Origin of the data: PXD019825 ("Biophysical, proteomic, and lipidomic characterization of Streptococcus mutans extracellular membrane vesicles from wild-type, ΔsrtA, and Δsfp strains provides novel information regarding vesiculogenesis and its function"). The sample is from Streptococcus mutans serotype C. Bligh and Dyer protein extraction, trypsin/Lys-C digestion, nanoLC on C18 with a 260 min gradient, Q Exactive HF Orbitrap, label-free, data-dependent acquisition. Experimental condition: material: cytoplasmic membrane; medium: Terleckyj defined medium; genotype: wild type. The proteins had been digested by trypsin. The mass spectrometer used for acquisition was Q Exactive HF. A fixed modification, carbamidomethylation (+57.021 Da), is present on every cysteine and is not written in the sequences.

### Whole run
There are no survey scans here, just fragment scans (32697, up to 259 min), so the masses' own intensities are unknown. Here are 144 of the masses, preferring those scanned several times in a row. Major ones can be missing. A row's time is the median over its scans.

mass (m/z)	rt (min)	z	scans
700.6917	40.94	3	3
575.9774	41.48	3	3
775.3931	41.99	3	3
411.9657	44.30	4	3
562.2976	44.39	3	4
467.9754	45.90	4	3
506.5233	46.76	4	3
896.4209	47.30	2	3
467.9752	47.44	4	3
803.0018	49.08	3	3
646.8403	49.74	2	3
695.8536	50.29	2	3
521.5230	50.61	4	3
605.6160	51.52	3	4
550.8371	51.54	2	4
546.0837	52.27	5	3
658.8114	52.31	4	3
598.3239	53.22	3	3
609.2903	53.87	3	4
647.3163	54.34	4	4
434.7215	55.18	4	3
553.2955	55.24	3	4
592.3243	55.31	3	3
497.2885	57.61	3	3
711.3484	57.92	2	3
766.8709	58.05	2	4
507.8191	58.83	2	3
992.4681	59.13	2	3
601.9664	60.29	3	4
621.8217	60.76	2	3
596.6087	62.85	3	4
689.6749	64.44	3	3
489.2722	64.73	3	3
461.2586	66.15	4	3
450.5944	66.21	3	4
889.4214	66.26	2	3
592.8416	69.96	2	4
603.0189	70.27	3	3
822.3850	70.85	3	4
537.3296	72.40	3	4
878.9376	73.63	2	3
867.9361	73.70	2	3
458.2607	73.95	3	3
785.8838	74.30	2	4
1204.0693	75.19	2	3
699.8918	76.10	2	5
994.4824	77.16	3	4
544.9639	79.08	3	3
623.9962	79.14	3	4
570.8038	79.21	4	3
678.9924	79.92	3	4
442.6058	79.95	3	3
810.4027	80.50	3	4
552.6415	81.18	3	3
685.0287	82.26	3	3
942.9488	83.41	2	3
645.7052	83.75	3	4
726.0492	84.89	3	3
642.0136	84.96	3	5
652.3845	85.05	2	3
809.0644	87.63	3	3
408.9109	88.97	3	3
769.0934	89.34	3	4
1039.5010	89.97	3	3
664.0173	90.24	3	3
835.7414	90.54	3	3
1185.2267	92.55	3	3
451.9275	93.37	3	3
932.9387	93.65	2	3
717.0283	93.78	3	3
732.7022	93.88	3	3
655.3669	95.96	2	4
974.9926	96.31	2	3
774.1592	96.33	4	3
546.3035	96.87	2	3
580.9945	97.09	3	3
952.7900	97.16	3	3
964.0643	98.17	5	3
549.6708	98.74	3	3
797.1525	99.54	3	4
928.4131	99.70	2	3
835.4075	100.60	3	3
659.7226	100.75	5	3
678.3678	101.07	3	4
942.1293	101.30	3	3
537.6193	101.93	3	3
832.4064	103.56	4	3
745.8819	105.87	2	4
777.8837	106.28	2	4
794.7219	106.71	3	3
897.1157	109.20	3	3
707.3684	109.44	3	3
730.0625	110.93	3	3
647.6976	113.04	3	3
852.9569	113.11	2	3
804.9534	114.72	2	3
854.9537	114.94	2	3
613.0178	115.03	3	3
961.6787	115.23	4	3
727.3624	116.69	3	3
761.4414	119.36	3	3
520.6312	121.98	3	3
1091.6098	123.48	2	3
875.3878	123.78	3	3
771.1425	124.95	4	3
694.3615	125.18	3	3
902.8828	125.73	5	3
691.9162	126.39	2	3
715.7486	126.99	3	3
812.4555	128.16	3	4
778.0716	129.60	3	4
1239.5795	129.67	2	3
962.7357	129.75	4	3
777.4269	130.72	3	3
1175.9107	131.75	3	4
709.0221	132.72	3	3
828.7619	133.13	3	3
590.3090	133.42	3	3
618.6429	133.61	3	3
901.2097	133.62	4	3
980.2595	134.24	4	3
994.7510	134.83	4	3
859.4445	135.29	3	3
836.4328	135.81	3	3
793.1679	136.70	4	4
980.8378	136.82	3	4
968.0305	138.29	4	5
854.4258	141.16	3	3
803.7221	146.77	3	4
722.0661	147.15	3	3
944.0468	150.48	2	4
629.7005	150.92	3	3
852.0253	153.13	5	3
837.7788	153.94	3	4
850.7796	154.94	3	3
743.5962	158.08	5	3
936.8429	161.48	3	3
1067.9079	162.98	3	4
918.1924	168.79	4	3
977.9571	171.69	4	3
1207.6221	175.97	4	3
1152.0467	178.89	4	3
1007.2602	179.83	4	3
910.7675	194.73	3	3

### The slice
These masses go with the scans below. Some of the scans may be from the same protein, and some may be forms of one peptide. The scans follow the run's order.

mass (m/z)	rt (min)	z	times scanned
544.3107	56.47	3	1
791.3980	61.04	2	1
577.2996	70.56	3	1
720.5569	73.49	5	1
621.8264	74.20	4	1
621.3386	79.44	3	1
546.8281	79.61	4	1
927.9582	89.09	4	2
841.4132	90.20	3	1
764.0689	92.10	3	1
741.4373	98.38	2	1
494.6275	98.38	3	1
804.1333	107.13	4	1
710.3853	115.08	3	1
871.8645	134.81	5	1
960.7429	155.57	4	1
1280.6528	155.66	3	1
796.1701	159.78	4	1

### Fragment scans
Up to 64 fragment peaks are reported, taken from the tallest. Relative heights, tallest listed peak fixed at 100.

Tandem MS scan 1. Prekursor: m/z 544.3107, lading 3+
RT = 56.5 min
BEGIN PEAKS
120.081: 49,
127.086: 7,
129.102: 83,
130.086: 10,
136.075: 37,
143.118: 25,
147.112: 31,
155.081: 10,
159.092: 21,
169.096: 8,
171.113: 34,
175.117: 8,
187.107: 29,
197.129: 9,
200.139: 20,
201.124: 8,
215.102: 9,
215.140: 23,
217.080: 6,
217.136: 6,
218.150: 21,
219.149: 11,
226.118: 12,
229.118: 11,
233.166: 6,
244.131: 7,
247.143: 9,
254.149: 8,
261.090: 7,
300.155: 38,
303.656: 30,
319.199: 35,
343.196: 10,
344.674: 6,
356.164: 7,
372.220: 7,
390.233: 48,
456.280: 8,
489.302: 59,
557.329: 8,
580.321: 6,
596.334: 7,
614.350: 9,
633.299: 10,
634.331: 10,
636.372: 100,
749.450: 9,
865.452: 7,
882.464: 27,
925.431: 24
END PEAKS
Suggested sequence: VDKITGPGNIFVATAK
Probability: 99%
Source protein: Histidinol dehydrogenase (hisD, Q8DTQ7)
Labelled peaks: y1 147.112 | y2 218.150 | y3 319.199 | y4 390.233 | y5 489.302 | y6 636.372 | y7 749.450 | b2 215.102 | b3 343.196 | b4 456.280 | b5 557.329 | b6 614.350 | b9 882.464 | y1-H2O 129.102 | y1-NH3 130.086 | y2-H2O 200.139 | y2-NH3 201.124 | y4-H2O 372.220 | b6-H2O 596.334 | a2 187.107 | int. GP-CO 127.086 | int. VA-CO 143.118 | int. GP 155.081 | int. VA 171.113 | int. IT-H2O 197.129 | int. IT 215.140 | int. FV-CO 219.149 | int. FV 247.143 | imm(F) 120.081

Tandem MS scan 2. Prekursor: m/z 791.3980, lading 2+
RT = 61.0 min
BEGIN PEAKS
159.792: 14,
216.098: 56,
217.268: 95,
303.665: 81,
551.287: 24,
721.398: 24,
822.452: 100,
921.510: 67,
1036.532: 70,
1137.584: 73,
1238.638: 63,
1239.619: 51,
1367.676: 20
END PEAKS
Suggested sequence: SQQTTDVTGLATGFR
Probability: 99%
Source protein: Replicative DNA helicase (dnaB, A0AAX1K1S2)
Labelled peaks: y5 551.287 | y7 721.398 | y8 822.452 | y9 921.510 | y10 1036.532 | y11 1137.584 | y12 1238.638 | b2 216.098

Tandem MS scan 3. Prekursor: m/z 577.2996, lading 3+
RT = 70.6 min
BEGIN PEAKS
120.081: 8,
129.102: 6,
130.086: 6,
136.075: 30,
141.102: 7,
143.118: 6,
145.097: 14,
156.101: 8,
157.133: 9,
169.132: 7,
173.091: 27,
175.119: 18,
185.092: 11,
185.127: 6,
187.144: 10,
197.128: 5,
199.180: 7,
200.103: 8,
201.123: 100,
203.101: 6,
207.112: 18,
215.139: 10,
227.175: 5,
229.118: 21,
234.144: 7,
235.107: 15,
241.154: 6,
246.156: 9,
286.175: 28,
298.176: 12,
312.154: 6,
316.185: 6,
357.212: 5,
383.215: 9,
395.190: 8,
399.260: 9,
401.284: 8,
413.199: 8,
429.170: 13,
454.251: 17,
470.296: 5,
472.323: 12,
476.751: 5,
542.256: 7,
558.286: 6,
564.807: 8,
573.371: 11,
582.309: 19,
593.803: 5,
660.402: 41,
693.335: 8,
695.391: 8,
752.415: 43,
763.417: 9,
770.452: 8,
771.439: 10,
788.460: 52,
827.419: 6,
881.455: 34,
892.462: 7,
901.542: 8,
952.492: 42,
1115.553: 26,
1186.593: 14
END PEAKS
Suggested sequence: DITTLAYAEGLQAHAR
Probability: 99%
Source protein: Histidinol dehydrogenase (hisD, Q8DTQ7)
Labelled peaks: y1 175.119 | y2 246.156 | y3 383.215 | y4 454.251 | y5 582.309 | y6 695.391 | y7 752.415 | y8 881.455 | y9 952.492 | y9++ 476.751 | y10 1115.553 | y10++ 558.286 | y11 1186.593 | y11++ 593.803 | b2 229.118 | b3-H2O 312.154 | b4-H2O 413.199 | a2 201.123 | int. LA-CO 157.133 | int. TT-H2O 185.092 | int. LA 185.127 | int. IT-CO 187.144 | int. IT-H2O 197.128 | int. QA 200.103 | int. TT 203.101 | int. AY-CO 207.112 | int. IT 215.139 | int. AY 235.107 | int. ITT-H2O 298.176 | int. ITT 316.185 | imm(Y) 136.075
Likely interfering peptide: TAIIAQNDIQSTALIR (3+), giving b2 173.091 | b3 286.175 | b4 399.260 | y3 401.284 | b5 470.296 | y4 472.323 | y5 573.371 | y6 660.402 | y7 788.460 | b8 827.419 | y8 901.542

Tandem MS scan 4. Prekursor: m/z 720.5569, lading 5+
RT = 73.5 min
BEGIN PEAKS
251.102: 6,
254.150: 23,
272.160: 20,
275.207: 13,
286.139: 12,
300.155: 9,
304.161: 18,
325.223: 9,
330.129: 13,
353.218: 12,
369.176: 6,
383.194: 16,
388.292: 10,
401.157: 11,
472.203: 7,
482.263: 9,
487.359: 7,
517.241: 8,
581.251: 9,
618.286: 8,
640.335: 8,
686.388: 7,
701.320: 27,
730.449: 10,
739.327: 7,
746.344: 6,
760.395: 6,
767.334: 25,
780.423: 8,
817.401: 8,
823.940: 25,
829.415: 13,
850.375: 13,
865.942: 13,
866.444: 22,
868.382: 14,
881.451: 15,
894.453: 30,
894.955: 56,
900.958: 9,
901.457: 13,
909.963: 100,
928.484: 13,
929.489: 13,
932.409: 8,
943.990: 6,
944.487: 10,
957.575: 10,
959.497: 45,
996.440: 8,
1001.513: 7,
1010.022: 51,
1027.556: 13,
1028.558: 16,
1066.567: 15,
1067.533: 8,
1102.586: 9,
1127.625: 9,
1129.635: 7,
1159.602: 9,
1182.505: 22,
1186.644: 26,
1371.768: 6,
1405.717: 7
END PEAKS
Suggested sequence: none found
A peptide near this m/z would explain some peaks: GLTVGPDIDYVVVKPANDER (3+), giving b3 272.160 | y2 304.161 | y6 701.320 | y7 829.415 | y8 928.484 | y9 1027.556

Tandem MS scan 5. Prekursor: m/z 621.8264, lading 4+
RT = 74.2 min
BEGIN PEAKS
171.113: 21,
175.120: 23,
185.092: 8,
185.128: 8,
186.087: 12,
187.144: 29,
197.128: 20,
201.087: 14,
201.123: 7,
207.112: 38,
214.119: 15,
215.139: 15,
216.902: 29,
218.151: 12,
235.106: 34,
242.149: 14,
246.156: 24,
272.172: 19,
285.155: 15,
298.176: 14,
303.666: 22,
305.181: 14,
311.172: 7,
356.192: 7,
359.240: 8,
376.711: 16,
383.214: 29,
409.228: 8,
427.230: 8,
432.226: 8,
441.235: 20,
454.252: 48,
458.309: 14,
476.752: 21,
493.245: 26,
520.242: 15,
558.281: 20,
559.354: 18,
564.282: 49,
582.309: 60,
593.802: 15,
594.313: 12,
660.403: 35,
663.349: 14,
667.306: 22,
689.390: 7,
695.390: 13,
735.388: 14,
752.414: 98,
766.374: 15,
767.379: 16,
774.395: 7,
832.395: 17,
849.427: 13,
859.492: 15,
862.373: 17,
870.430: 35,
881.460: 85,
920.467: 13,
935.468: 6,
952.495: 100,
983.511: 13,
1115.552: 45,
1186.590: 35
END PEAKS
Compared with scan 3, this peptide measures about 754.40 Da heavier. The peaks in common include scan 3's y7, y8, y9, y9++, y10, y10++, y11 and y11++. Shifted by that mass: that scan's b2 to 983.511 (b10 here).
Suggested sequence: AAVNAAEKDITTLAYAEGLQAHAR
Probability: 99%
Source protein: Histidinol dehydrogenase (hisD, Q8DTQ7)
Labelled peaks: y1 175.120 | y2 246.156 | y3 383.214 | y4 454.252 | y5 582.309 | y6 695.390 | y7 752.414 | y7++ 376.711 | y8 881.460 | y8++ 441.235 | y9 952.495 | y9++ 476.752 | y10 1115.552 | y10++ 558.281 | y11 1186.590 | y11++ 593.802 | b3 242.149 | b4 356.192 | b5 427.230 | b9 870.430 | b10 983.511 | y7-NH3 735.388 | y8-H2O++ 432.226 | y9-NH3 935.468 | int. AV 171.113 | int. LA 185.128 | int. NA 186.087 | int. IT-CO 187.144 | int. IT-H2O 197.128 | int. AE 201.087 | int. AY-CO 207.112 | int. VN 214.119 | int. IT 215.139 | int. AY 235.106 | int. AVN 285.155
Likely interfering peptide: SKPHVNIGTIGHVDHGKTTLTAAITTVLAR (5+), giving y3 359.240 | y4 458.309 | y5 559.354 | y6 660.403

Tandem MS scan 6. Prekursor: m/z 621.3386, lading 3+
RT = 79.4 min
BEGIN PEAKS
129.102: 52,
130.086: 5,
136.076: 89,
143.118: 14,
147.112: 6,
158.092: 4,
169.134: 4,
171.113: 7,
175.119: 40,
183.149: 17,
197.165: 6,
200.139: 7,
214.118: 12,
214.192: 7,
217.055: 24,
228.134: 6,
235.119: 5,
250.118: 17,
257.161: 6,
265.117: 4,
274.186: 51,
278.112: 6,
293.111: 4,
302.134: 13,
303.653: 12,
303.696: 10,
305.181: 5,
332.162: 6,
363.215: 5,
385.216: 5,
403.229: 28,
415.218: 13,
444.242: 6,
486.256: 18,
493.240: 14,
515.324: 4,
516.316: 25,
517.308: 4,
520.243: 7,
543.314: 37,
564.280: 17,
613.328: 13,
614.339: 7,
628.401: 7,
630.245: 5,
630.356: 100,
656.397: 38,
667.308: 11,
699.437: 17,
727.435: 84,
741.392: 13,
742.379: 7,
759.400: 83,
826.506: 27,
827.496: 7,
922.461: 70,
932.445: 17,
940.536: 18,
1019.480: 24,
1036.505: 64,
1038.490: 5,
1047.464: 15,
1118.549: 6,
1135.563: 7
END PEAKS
Suggested sequence: KISDVLAVNYENLEVR
Probability: 99%
Source protein: Replicative DNA helicase (dnaB, A0AAX1K1S2)
Labelled peaks: y1 175.119 | y2 274.186 | y3 403.229 | y4 516.316 | y5 630.356 | y6 759.400 | y7 922.461 | y8 1036.505 | y9 1135.563 | b4 444.242 | b5 543.314 | b6 656.397 | b7 727.435 | b8 826.506 | b9 940.536 | y1-NH3 158.092 | y2-NH3 257.161 | y3-H2O 385.216 | y5-NH3 613.328 | y6-H2O 741.392 | y6-NH3 742.379 | y8-NH3 1019.480 | y9-NH3 1118.549 | a2 214.192 | a6 628.401 | a7 699.437 | int. AV-CO 143.118 | int. AV 171.113 | int. NL-CO 200.139 | int. VN 214.118 | int. NL 228.134 | int. NY-CO 250.118 | int. YE-CO 265.117 | int. NY 278.112 | int. YE 293.111 | int. SDV 302.134 | int. ISDV 415.218 | int. YENL 520.243 | imm(Y) 136.076

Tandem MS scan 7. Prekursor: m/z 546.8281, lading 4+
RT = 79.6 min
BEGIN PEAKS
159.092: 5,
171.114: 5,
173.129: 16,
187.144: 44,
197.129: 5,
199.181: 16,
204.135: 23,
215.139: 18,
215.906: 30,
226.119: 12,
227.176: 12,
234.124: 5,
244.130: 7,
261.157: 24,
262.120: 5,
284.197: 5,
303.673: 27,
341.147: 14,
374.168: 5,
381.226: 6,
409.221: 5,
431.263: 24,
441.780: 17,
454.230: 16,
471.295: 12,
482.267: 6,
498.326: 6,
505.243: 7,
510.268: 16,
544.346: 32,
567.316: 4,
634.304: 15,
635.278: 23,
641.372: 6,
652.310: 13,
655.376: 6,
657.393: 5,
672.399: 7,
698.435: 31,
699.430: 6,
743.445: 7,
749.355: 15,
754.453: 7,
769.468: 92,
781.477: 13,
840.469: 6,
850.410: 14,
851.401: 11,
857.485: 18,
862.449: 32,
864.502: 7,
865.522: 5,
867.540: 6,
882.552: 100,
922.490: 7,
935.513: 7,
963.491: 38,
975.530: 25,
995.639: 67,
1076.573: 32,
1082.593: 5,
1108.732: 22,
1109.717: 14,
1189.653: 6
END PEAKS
Suggested sequence: ITTGLHPDQLIILAARPAVGK
Probability: 99%
Source protein: Replicative DNA helicase (dnaB, A0AAX1K1S2)
Labelled peaks: y2 204.135 | y5 471.295 | y7 698.435 | y8 769.468 | y9 882.552 | y9++ 441.780 | y10 995.639 | y10++ 498.326 | y11 1108.732 | y15++ 781.477 | y19+++ 657.393 | b2 215.139 | b9 963.491 | b10 1076.573 | b11 1189.653 | y9-NH3 865.522 | b2-H2O 197.129 | a2 187.144 | int. GL 171.114 | int. LI-CO 199.181 | int. LI 227.176 | int. PDQ 341.147 | int. TGLH 409.221 | int. PDQL 454.230 | int. PDQLI 567.316
Likely interfering peptide: QYVNFMNAQLGINK (3+), giving y2 261.157 | y4 431.263 | b4 505.243 | y5 544.346 | b5 652.310 | y7 743.445 | y8 857.485

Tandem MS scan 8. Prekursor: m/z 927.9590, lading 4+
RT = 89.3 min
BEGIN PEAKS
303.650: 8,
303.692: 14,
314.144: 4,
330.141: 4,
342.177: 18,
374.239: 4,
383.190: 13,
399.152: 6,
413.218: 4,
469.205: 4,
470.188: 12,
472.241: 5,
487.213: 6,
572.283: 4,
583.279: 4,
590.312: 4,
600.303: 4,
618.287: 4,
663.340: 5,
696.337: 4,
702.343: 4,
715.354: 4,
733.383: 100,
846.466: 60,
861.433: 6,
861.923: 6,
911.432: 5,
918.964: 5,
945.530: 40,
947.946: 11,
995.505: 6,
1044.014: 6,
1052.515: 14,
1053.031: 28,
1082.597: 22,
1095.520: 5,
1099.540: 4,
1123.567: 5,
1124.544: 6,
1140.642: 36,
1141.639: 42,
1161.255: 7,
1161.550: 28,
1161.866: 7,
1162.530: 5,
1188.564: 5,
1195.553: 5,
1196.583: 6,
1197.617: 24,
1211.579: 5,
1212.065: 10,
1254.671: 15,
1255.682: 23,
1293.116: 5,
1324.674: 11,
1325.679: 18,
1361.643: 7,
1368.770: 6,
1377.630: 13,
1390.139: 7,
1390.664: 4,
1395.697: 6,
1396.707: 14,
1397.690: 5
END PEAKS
Suggested sequence: VQNAGSIFLGHYTSEPIGDYYAGAN[Deamidated]HVLPTTATSR
Probability: 90%
Source protein: Histidinol dehydrogenase (hisD, Q8DTQ7)
Labelled peaks: y7 733.383 | y8 846.466 | y9 945.530 | y10 1082.597 | y11 1197.617 | y13 1325.679 | y13++ 663.340 | y14 1396.707 | y16++ 861.923 | y18++ 947.946 | y20++ 1053.031 | y20+++ 702.343 | y23++ 1211.579 | y24++ 1293.116 | y25++ 1361.643 | y26++ 1390.139 | y31+++ 1099.540 | b3 342.177 | b4 413.218 | y11-H2O++ 590.312 | y19-H2O++ 995.505 | y20-H2O++ 1044.014 | b23-H2O++ 1212.065 | int. QNA 314.144 | int. NAGS 330.141 | int. PIGD 383.190 | int. PTTAT 472.241

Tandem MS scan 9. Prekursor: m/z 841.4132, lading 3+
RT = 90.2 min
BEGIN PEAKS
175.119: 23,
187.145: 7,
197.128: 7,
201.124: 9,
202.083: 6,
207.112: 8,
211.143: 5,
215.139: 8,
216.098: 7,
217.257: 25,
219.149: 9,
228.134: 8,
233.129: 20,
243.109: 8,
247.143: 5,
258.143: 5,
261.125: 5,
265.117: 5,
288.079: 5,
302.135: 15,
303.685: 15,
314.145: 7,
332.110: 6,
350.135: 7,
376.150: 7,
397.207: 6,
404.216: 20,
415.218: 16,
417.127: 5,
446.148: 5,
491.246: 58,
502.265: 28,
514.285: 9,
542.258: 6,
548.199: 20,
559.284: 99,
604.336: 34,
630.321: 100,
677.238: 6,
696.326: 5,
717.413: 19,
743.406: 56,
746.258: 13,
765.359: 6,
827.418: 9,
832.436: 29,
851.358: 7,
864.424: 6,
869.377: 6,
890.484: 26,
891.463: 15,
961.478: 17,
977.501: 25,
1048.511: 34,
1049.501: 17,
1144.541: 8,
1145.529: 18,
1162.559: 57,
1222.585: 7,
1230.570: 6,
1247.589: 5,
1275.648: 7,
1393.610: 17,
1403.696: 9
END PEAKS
Suggested sequence: LTEAVNQAYEGAINSEDIISGAEK
Probability: 99%
Source protein: Replicative DNA helicase (dnaB, A0AAX1K1S2)
Labelled peaks: y4 404.216 | y5 491.246 | y6 604.336 | y7 717.413 | y8 832.436 | y9 961.478 | y10 1048.511 | y11 1162.559 | y12 1275.648 | y14 1403.696 | b2 215.139 | b4 415.218 | b5 514.285 | b8 827.418 | b12 1247.589 | y2-H2O 258.143 | y11-H2O 1144.541 | y11-NH3 1145.529 | b2-H2O 197.128 | b4-H2O 397.207 | b12-NH3 1230.570 | a2 187.145 | int. SGA 216.098 | int. TEA 302.135 | int. NQA 314.145 | int. SED 332.110 | int. YEG 350.135 | int. NSED 446.148
Likely interfering peptide: FVQDNYTPYDGDESFLAGPTER (3+), giving y1 175.119 | b2 247.143 | y4 502.265 | y5 559.284 | y6 630.321 | y7 743.406 | y9 977.501

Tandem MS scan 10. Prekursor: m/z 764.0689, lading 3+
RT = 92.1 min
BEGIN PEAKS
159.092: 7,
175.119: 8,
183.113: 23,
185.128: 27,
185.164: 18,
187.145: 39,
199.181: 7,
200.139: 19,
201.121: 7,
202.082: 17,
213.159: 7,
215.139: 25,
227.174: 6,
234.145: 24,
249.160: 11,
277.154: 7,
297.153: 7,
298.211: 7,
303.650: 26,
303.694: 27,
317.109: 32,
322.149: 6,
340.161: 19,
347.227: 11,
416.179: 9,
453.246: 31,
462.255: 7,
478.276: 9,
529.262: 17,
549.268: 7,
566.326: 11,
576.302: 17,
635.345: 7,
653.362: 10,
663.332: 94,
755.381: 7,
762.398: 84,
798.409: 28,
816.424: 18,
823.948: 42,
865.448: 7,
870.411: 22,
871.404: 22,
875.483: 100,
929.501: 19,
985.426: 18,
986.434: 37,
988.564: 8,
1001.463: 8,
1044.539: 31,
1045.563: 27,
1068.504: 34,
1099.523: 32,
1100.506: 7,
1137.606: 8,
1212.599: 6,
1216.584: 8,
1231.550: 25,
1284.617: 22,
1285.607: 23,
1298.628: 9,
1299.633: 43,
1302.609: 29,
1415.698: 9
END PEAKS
Suggested sequence: TTHLLSYLDNSGILVSNDISK
Probability: 99%
Source protein: SAM-dependent MTase RsmB/NOP-type domain-containing protein (SMU_1139c, Q8DU19)
Labelled peaks: y2 234.145 | y3 347.227 | y4 462.255 | y5 576.302 | y6 663.332 | y7 762.398 | y8 875.483 | y9 988.564 | b3 340.161 | b4 453.246 | b5 566.326 | b6 653.362 | b7 816.424 | b8 929.501 | b9 1044.539 | b12 1302.609 | b13 1415.698 | b3-H2O 322.149 | b6-H2O 635.345 | b7-H2O 798.409 | b12-H2O 1284.617 | b12-NH3 1285.607 | int. LS-H2O 183.113 | int. LV-CO 185.164 | int. LL-CO 199.181 | int. LS 201.121 | int. NS 202.082 | int. LV 213.159 | int. LL 227.174 | int. YL-CO 249.160 | int. YL 277.154 | int. DNS 317.109 | int. VSND 416.179

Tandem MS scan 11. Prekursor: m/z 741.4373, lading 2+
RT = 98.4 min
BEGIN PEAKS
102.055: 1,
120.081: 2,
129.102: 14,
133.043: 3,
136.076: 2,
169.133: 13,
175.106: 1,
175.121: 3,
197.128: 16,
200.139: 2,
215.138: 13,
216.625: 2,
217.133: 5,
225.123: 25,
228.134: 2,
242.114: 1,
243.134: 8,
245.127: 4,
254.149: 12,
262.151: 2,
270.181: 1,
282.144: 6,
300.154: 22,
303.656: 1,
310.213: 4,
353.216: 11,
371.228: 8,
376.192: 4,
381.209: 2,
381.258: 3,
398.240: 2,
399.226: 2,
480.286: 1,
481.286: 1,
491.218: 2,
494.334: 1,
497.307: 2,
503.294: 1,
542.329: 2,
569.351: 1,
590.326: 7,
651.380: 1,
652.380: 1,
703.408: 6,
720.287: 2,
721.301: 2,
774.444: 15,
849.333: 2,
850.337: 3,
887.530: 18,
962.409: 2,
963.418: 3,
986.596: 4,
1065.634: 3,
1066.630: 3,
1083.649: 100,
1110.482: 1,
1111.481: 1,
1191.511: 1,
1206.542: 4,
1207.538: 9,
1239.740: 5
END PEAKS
Suggested sequence: ELGVPVIALSQLSR
Probability: 99%
Source protein: Replicative DNA helicase (dnaB, A0AAX1K1S2)
Labelled peaks: y1 175.121 | y2 262.151 | y4 503.294 | y5 590.326 | y6 703.408 | y7 774.444 | y8 887.530 | y9 986.596 | y10 1083.649 | y10++ 542.329 | y12 1239.740 | b2 243.134 | b3 300.154 | b4 399.226 | y2-NH3 245.127 | y10-H2O 1065.634 | y10-NH3 1066.630 | b2-H2O 225.123 | b3-H2O 282.144 | b4-H2O 381.209 | a1 102.055 | a2 215.138 | a4 371.228 | int. VP-CO 169.133 | int. VP 197.128 | int. GVP 254.149 | int. LGV 270.181 | int. PVI 310.213 | int. GVPV 353.216 | int. PVIAL 494.334
Likely interfering peptide: QVVAVATACIPFLENDDSNR (3+), giving b2 228.134 | y3 376.192 | b4 398.240 | y4 491.218 | b5 497.307 | y6 720.287 | y7 849.333 | y10 1206.542

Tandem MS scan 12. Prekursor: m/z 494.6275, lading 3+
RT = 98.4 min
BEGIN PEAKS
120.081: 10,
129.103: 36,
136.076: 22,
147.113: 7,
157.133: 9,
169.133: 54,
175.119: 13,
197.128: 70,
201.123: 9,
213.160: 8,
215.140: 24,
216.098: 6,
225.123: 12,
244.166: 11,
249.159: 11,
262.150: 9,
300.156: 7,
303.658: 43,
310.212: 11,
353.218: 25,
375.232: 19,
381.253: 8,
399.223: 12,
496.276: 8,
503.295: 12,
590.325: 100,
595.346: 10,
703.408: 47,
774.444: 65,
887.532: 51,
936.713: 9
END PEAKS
Same neutral mass as scan 11, in a different charge state and at about the same time. Recurring here: scan 11's b4, y1, y2, y4, y5, y6, y7 and y8.
Suggested sequence: ELGVPVIALSQLSR
Probability: 99%
Source protein: Replicative DNA helicase (dnaB, A0AAX1K1S2)
Labelled peaks: y1 175.119 | y2 262.150 | y3 375.232 | y4 503.295 | y5 590.325 | y6 703.408 | y7 774.444 | y8 887.532 | b3 300.156 | b4 399.223 | b5 496.276 | b6 595.346 | b2-H2O 225.123 | a2 215.140 | int. VP-CO 169.133 | int. VP 197.128 | int. LS 201.123 | int. VI 213.160 | int. SQ 216.098 | int. PVI 310.212 | int. GVPV 353.218

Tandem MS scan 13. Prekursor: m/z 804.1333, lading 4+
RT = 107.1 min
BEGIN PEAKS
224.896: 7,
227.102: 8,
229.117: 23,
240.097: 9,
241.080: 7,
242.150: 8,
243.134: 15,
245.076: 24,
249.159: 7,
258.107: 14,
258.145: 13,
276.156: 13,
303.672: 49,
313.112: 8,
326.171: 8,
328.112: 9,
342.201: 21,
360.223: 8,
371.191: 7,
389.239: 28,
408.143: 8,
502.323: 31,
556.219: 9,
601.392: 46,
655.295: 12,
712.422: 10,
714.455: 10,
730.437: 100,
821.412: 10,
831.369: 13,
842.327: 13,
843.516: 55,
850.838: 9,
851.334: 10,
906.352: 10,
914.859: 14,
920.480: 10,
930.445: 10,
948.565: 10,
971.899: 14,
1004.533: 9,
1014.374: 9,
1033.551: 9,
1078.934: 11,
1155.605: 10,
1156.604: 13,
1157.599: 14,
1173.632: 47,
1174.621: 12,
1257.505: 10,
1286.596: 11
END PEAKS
Suggested sequence: unassigned

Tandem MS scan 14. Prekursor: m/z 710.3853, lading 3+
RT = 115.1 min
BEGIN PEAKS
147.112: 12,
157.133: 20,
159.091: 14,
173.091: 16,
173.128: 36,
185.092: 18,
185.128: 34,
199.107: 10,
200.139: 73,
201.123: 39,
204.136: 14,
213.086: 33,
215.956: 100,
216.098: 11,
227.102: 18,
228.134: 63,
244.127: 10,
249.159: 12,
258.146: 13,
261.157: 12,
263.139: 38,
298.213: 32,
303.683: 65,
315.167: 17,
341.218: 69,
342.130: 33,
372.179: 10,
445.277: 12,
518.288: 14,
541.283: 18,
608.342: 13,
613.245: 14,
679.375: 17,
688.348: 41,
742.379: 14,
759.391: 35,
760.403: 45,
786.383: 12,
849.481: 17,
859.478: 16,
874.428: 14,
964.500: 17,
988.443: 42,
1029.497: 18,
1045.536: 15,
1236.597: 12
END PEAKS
Suggested sequence: AILVTNSAELADAVELEIEK isolated at M+1
Probability: 90%
Source protein: Histidinol dehydrogenase (hisD, Q8DTQ7)
Labelled peaks: y1 147.112 | y4 518.288 | y6 760.403 | y7 859.478 | y9 1045.536 | b2 185.128 | b3 298.213 | y2-H2O 258.146 | a2 157.133

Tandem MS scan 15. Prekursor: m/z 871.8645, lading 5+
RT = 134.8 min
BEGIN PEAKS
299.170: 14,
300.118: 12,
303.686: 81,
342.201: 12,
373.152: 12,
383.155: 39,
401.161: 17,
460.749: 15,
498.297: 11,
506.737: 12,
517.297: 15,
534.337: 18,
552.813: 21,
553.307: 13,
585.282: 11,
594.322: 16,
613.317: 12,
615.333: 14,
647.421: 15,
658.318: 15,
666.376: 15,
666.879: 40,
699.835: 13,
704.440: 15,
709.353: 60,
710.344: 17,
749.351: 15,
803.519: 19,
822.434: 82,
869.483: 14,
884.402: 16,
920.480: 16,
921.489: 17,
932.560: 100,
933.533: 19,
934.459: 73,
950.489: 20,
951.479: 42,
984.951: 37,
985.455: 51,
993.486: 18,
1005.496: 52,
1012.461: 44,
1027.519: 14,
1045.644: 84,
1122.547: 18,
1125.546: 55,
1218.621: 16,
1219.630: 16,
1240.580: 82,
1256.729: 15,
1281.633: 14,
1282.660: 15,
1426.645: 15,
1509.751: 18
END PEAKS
Suggested sequence: no reliable match

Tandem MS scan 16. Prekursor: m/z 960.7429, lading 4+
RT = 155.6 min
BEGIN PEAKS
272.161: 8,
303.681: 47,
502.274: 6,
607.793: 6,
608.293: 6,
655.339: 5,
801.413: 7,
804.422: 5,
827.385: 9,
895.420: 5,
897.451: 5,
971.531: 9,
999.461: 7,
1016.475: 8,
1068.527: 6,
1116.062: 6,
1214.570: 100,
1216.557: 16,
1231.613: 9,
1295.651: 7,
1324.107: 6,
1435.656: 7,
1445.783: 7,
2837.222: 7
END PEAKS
Suggested sequence: AILDNQGDLQNIGGISYLVELVNSVPTSANAEYYAK
Probability: 60%
Source protein: Replicative DNA helicase (dnaB, A0AAX1K1S2), if the peptide is right
Labelled peaks: y9 1016.475 | y11 1214.570 | y11++ 607.793 | y20++ 1116.062 | b6 655.339 | b8 827.385 | b10 1068.527 | b12 1295.651 | y11++ isotope 608.293

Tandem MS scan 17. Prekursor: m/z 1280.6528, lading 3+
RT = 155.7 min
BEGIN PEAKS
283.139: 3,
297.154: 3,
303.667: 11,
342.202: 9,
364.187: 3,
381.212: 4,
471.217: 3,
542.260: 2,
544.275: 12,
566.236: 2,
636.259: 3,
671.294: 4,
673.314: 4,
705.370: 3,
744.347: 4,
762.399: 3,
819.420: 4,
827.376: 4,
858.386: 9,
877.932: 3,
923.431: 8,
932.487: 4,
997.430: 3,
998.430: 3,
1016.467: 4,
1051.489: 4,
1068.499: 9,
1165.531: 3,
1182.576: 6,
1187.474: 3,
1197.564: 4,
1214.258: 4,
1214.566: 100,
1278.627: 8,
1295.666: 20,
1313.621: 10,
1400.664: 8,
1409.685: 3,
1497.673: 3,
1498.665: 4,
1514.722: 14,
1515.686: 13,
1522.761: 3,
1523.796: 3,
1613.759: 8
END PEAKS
Suggested sequence: AILDNQGDLQNIGGISYLVELVNSVPTSANAEYYAK
Probability: 90%
Source protein: Replicative DNA helicase (dnaB, A0AAX1K1S2)
Labelled peaks: y3 381.212 | y4 544.275 | y5 673.314 | y6 744.347 | y7 858.386 | y9 1016.467 | y11 1214.566 | y12 1313.621 | y13 1400.664 | y14 1514.722 | y15 1613.759 | b8 827.376 | b11 1182.576 | b12 1295.666 | b14 1409.685 | b15 1522.761 | y3-NH3 364.187 | y11-NH3 1197.564 | y14-NH3 1497.673 | b9-NH3 923.431 | b10-NH3 1051.489 | b11-NH3 1165.531 | b12-NH3 1278.627 | int. ILD 342.202 | int. LDNQ 471.217 | y14-NH3 isotope 1498.665

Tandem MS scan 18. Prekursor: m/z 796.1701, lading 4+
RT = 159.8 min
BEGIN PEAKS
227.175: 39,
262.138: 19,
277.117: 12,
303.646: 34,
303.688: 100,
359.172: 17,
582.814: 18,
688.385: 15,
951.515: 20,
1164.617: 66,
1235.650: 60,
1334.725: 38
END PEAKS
Suggested sequence: IIIAQDVESMFELMNLVAPEHLEIAIDK
Probability: 60%
Source protein: Histidinol dehydrogenase (hisD, Q8DTQ7), if the peptide is right
Labelled peaks: y2 262.138 | y6 688.385 | y10 1164.617 | y10++ 582.814 | y11 1235.650 | y12 1334.725 | b2 227.175 | b9-H2O 951.515 | int. FE 277.117 | int. LMN 359.172

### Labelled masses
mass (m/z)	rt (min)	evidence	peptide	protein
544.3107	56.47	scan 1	VDKITGPGNIFVATAK	hisD
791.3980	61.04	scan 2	SQQTTDVTGLATGFR	dnaB
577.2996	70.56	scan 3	DITTLAYAEGLQAHAR	hisD
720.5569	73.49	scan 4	no label	-
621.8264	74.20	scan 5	AAVNAAEKDITTLAYAEGLQAHAR	hisD
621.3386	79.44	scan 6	KISDVLAVNYENLEVR	dnaB
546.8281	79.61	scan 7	ITTGLHPDQLIILAARPAVGK	dnaB
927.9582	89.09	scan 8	VQNAGSIFLGHYTSEPIGDYYAGAN[Deamidated]HVLPTTATSR	hisD
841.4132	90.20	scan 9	LTEAVNQAYEGAINSEDIISGAEK	dnaB
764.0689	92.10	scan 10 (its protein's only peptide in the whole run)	TTHLLSYLDNSGILVSNDISK	SAM-dependent MTase RsmB/NOP-type domain-containing protein (Q8DU19) (rests on one peptide)
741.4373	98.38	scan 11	ELGVPVIALSQLSR	dnaB
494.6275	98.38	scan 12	ELGVPVIALSQLSR	dnaB
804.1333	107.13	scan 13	no label	-
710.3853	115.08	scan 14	AILVTNSAELADAVELEIEK isolated at M+1	hisD
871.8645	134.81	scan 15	no label	-
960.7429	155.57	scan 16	AILDNQGDLQNIGGISYLVELVNSVPTSANAEYYAK (uncertain)	dnaB, if the peptide is right
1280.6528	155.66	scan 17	AILDNQGDLQNIGGISYLVELVNSVPTSANAEYYAK	dnaB
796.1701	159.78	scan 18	IIIAQDVESMFELMNLVAPEHLEIAIDK (uncertain)	hisD, if the peptide is right

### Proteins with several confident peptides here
- Scans 1, 3, 5, 8 and 14: 5 peptides of Histidinol dehydrogenase (hisD, Q8DTQ7). These scans cover residues 202-217, 264-283, 339-373 and 395-418 of its 427 residues. Scan 18 may belong here too.
- Scans 2, 6, 7, 9, 11, 12 and 17: 6 peptides of Replicative DNA helicase (dnaB, A0AAX1K1S2). These scans cover residues 72-107, 122-145, 161-191, 196-216 and 352-365 of its 454 residues. Scan 16 may belong here too.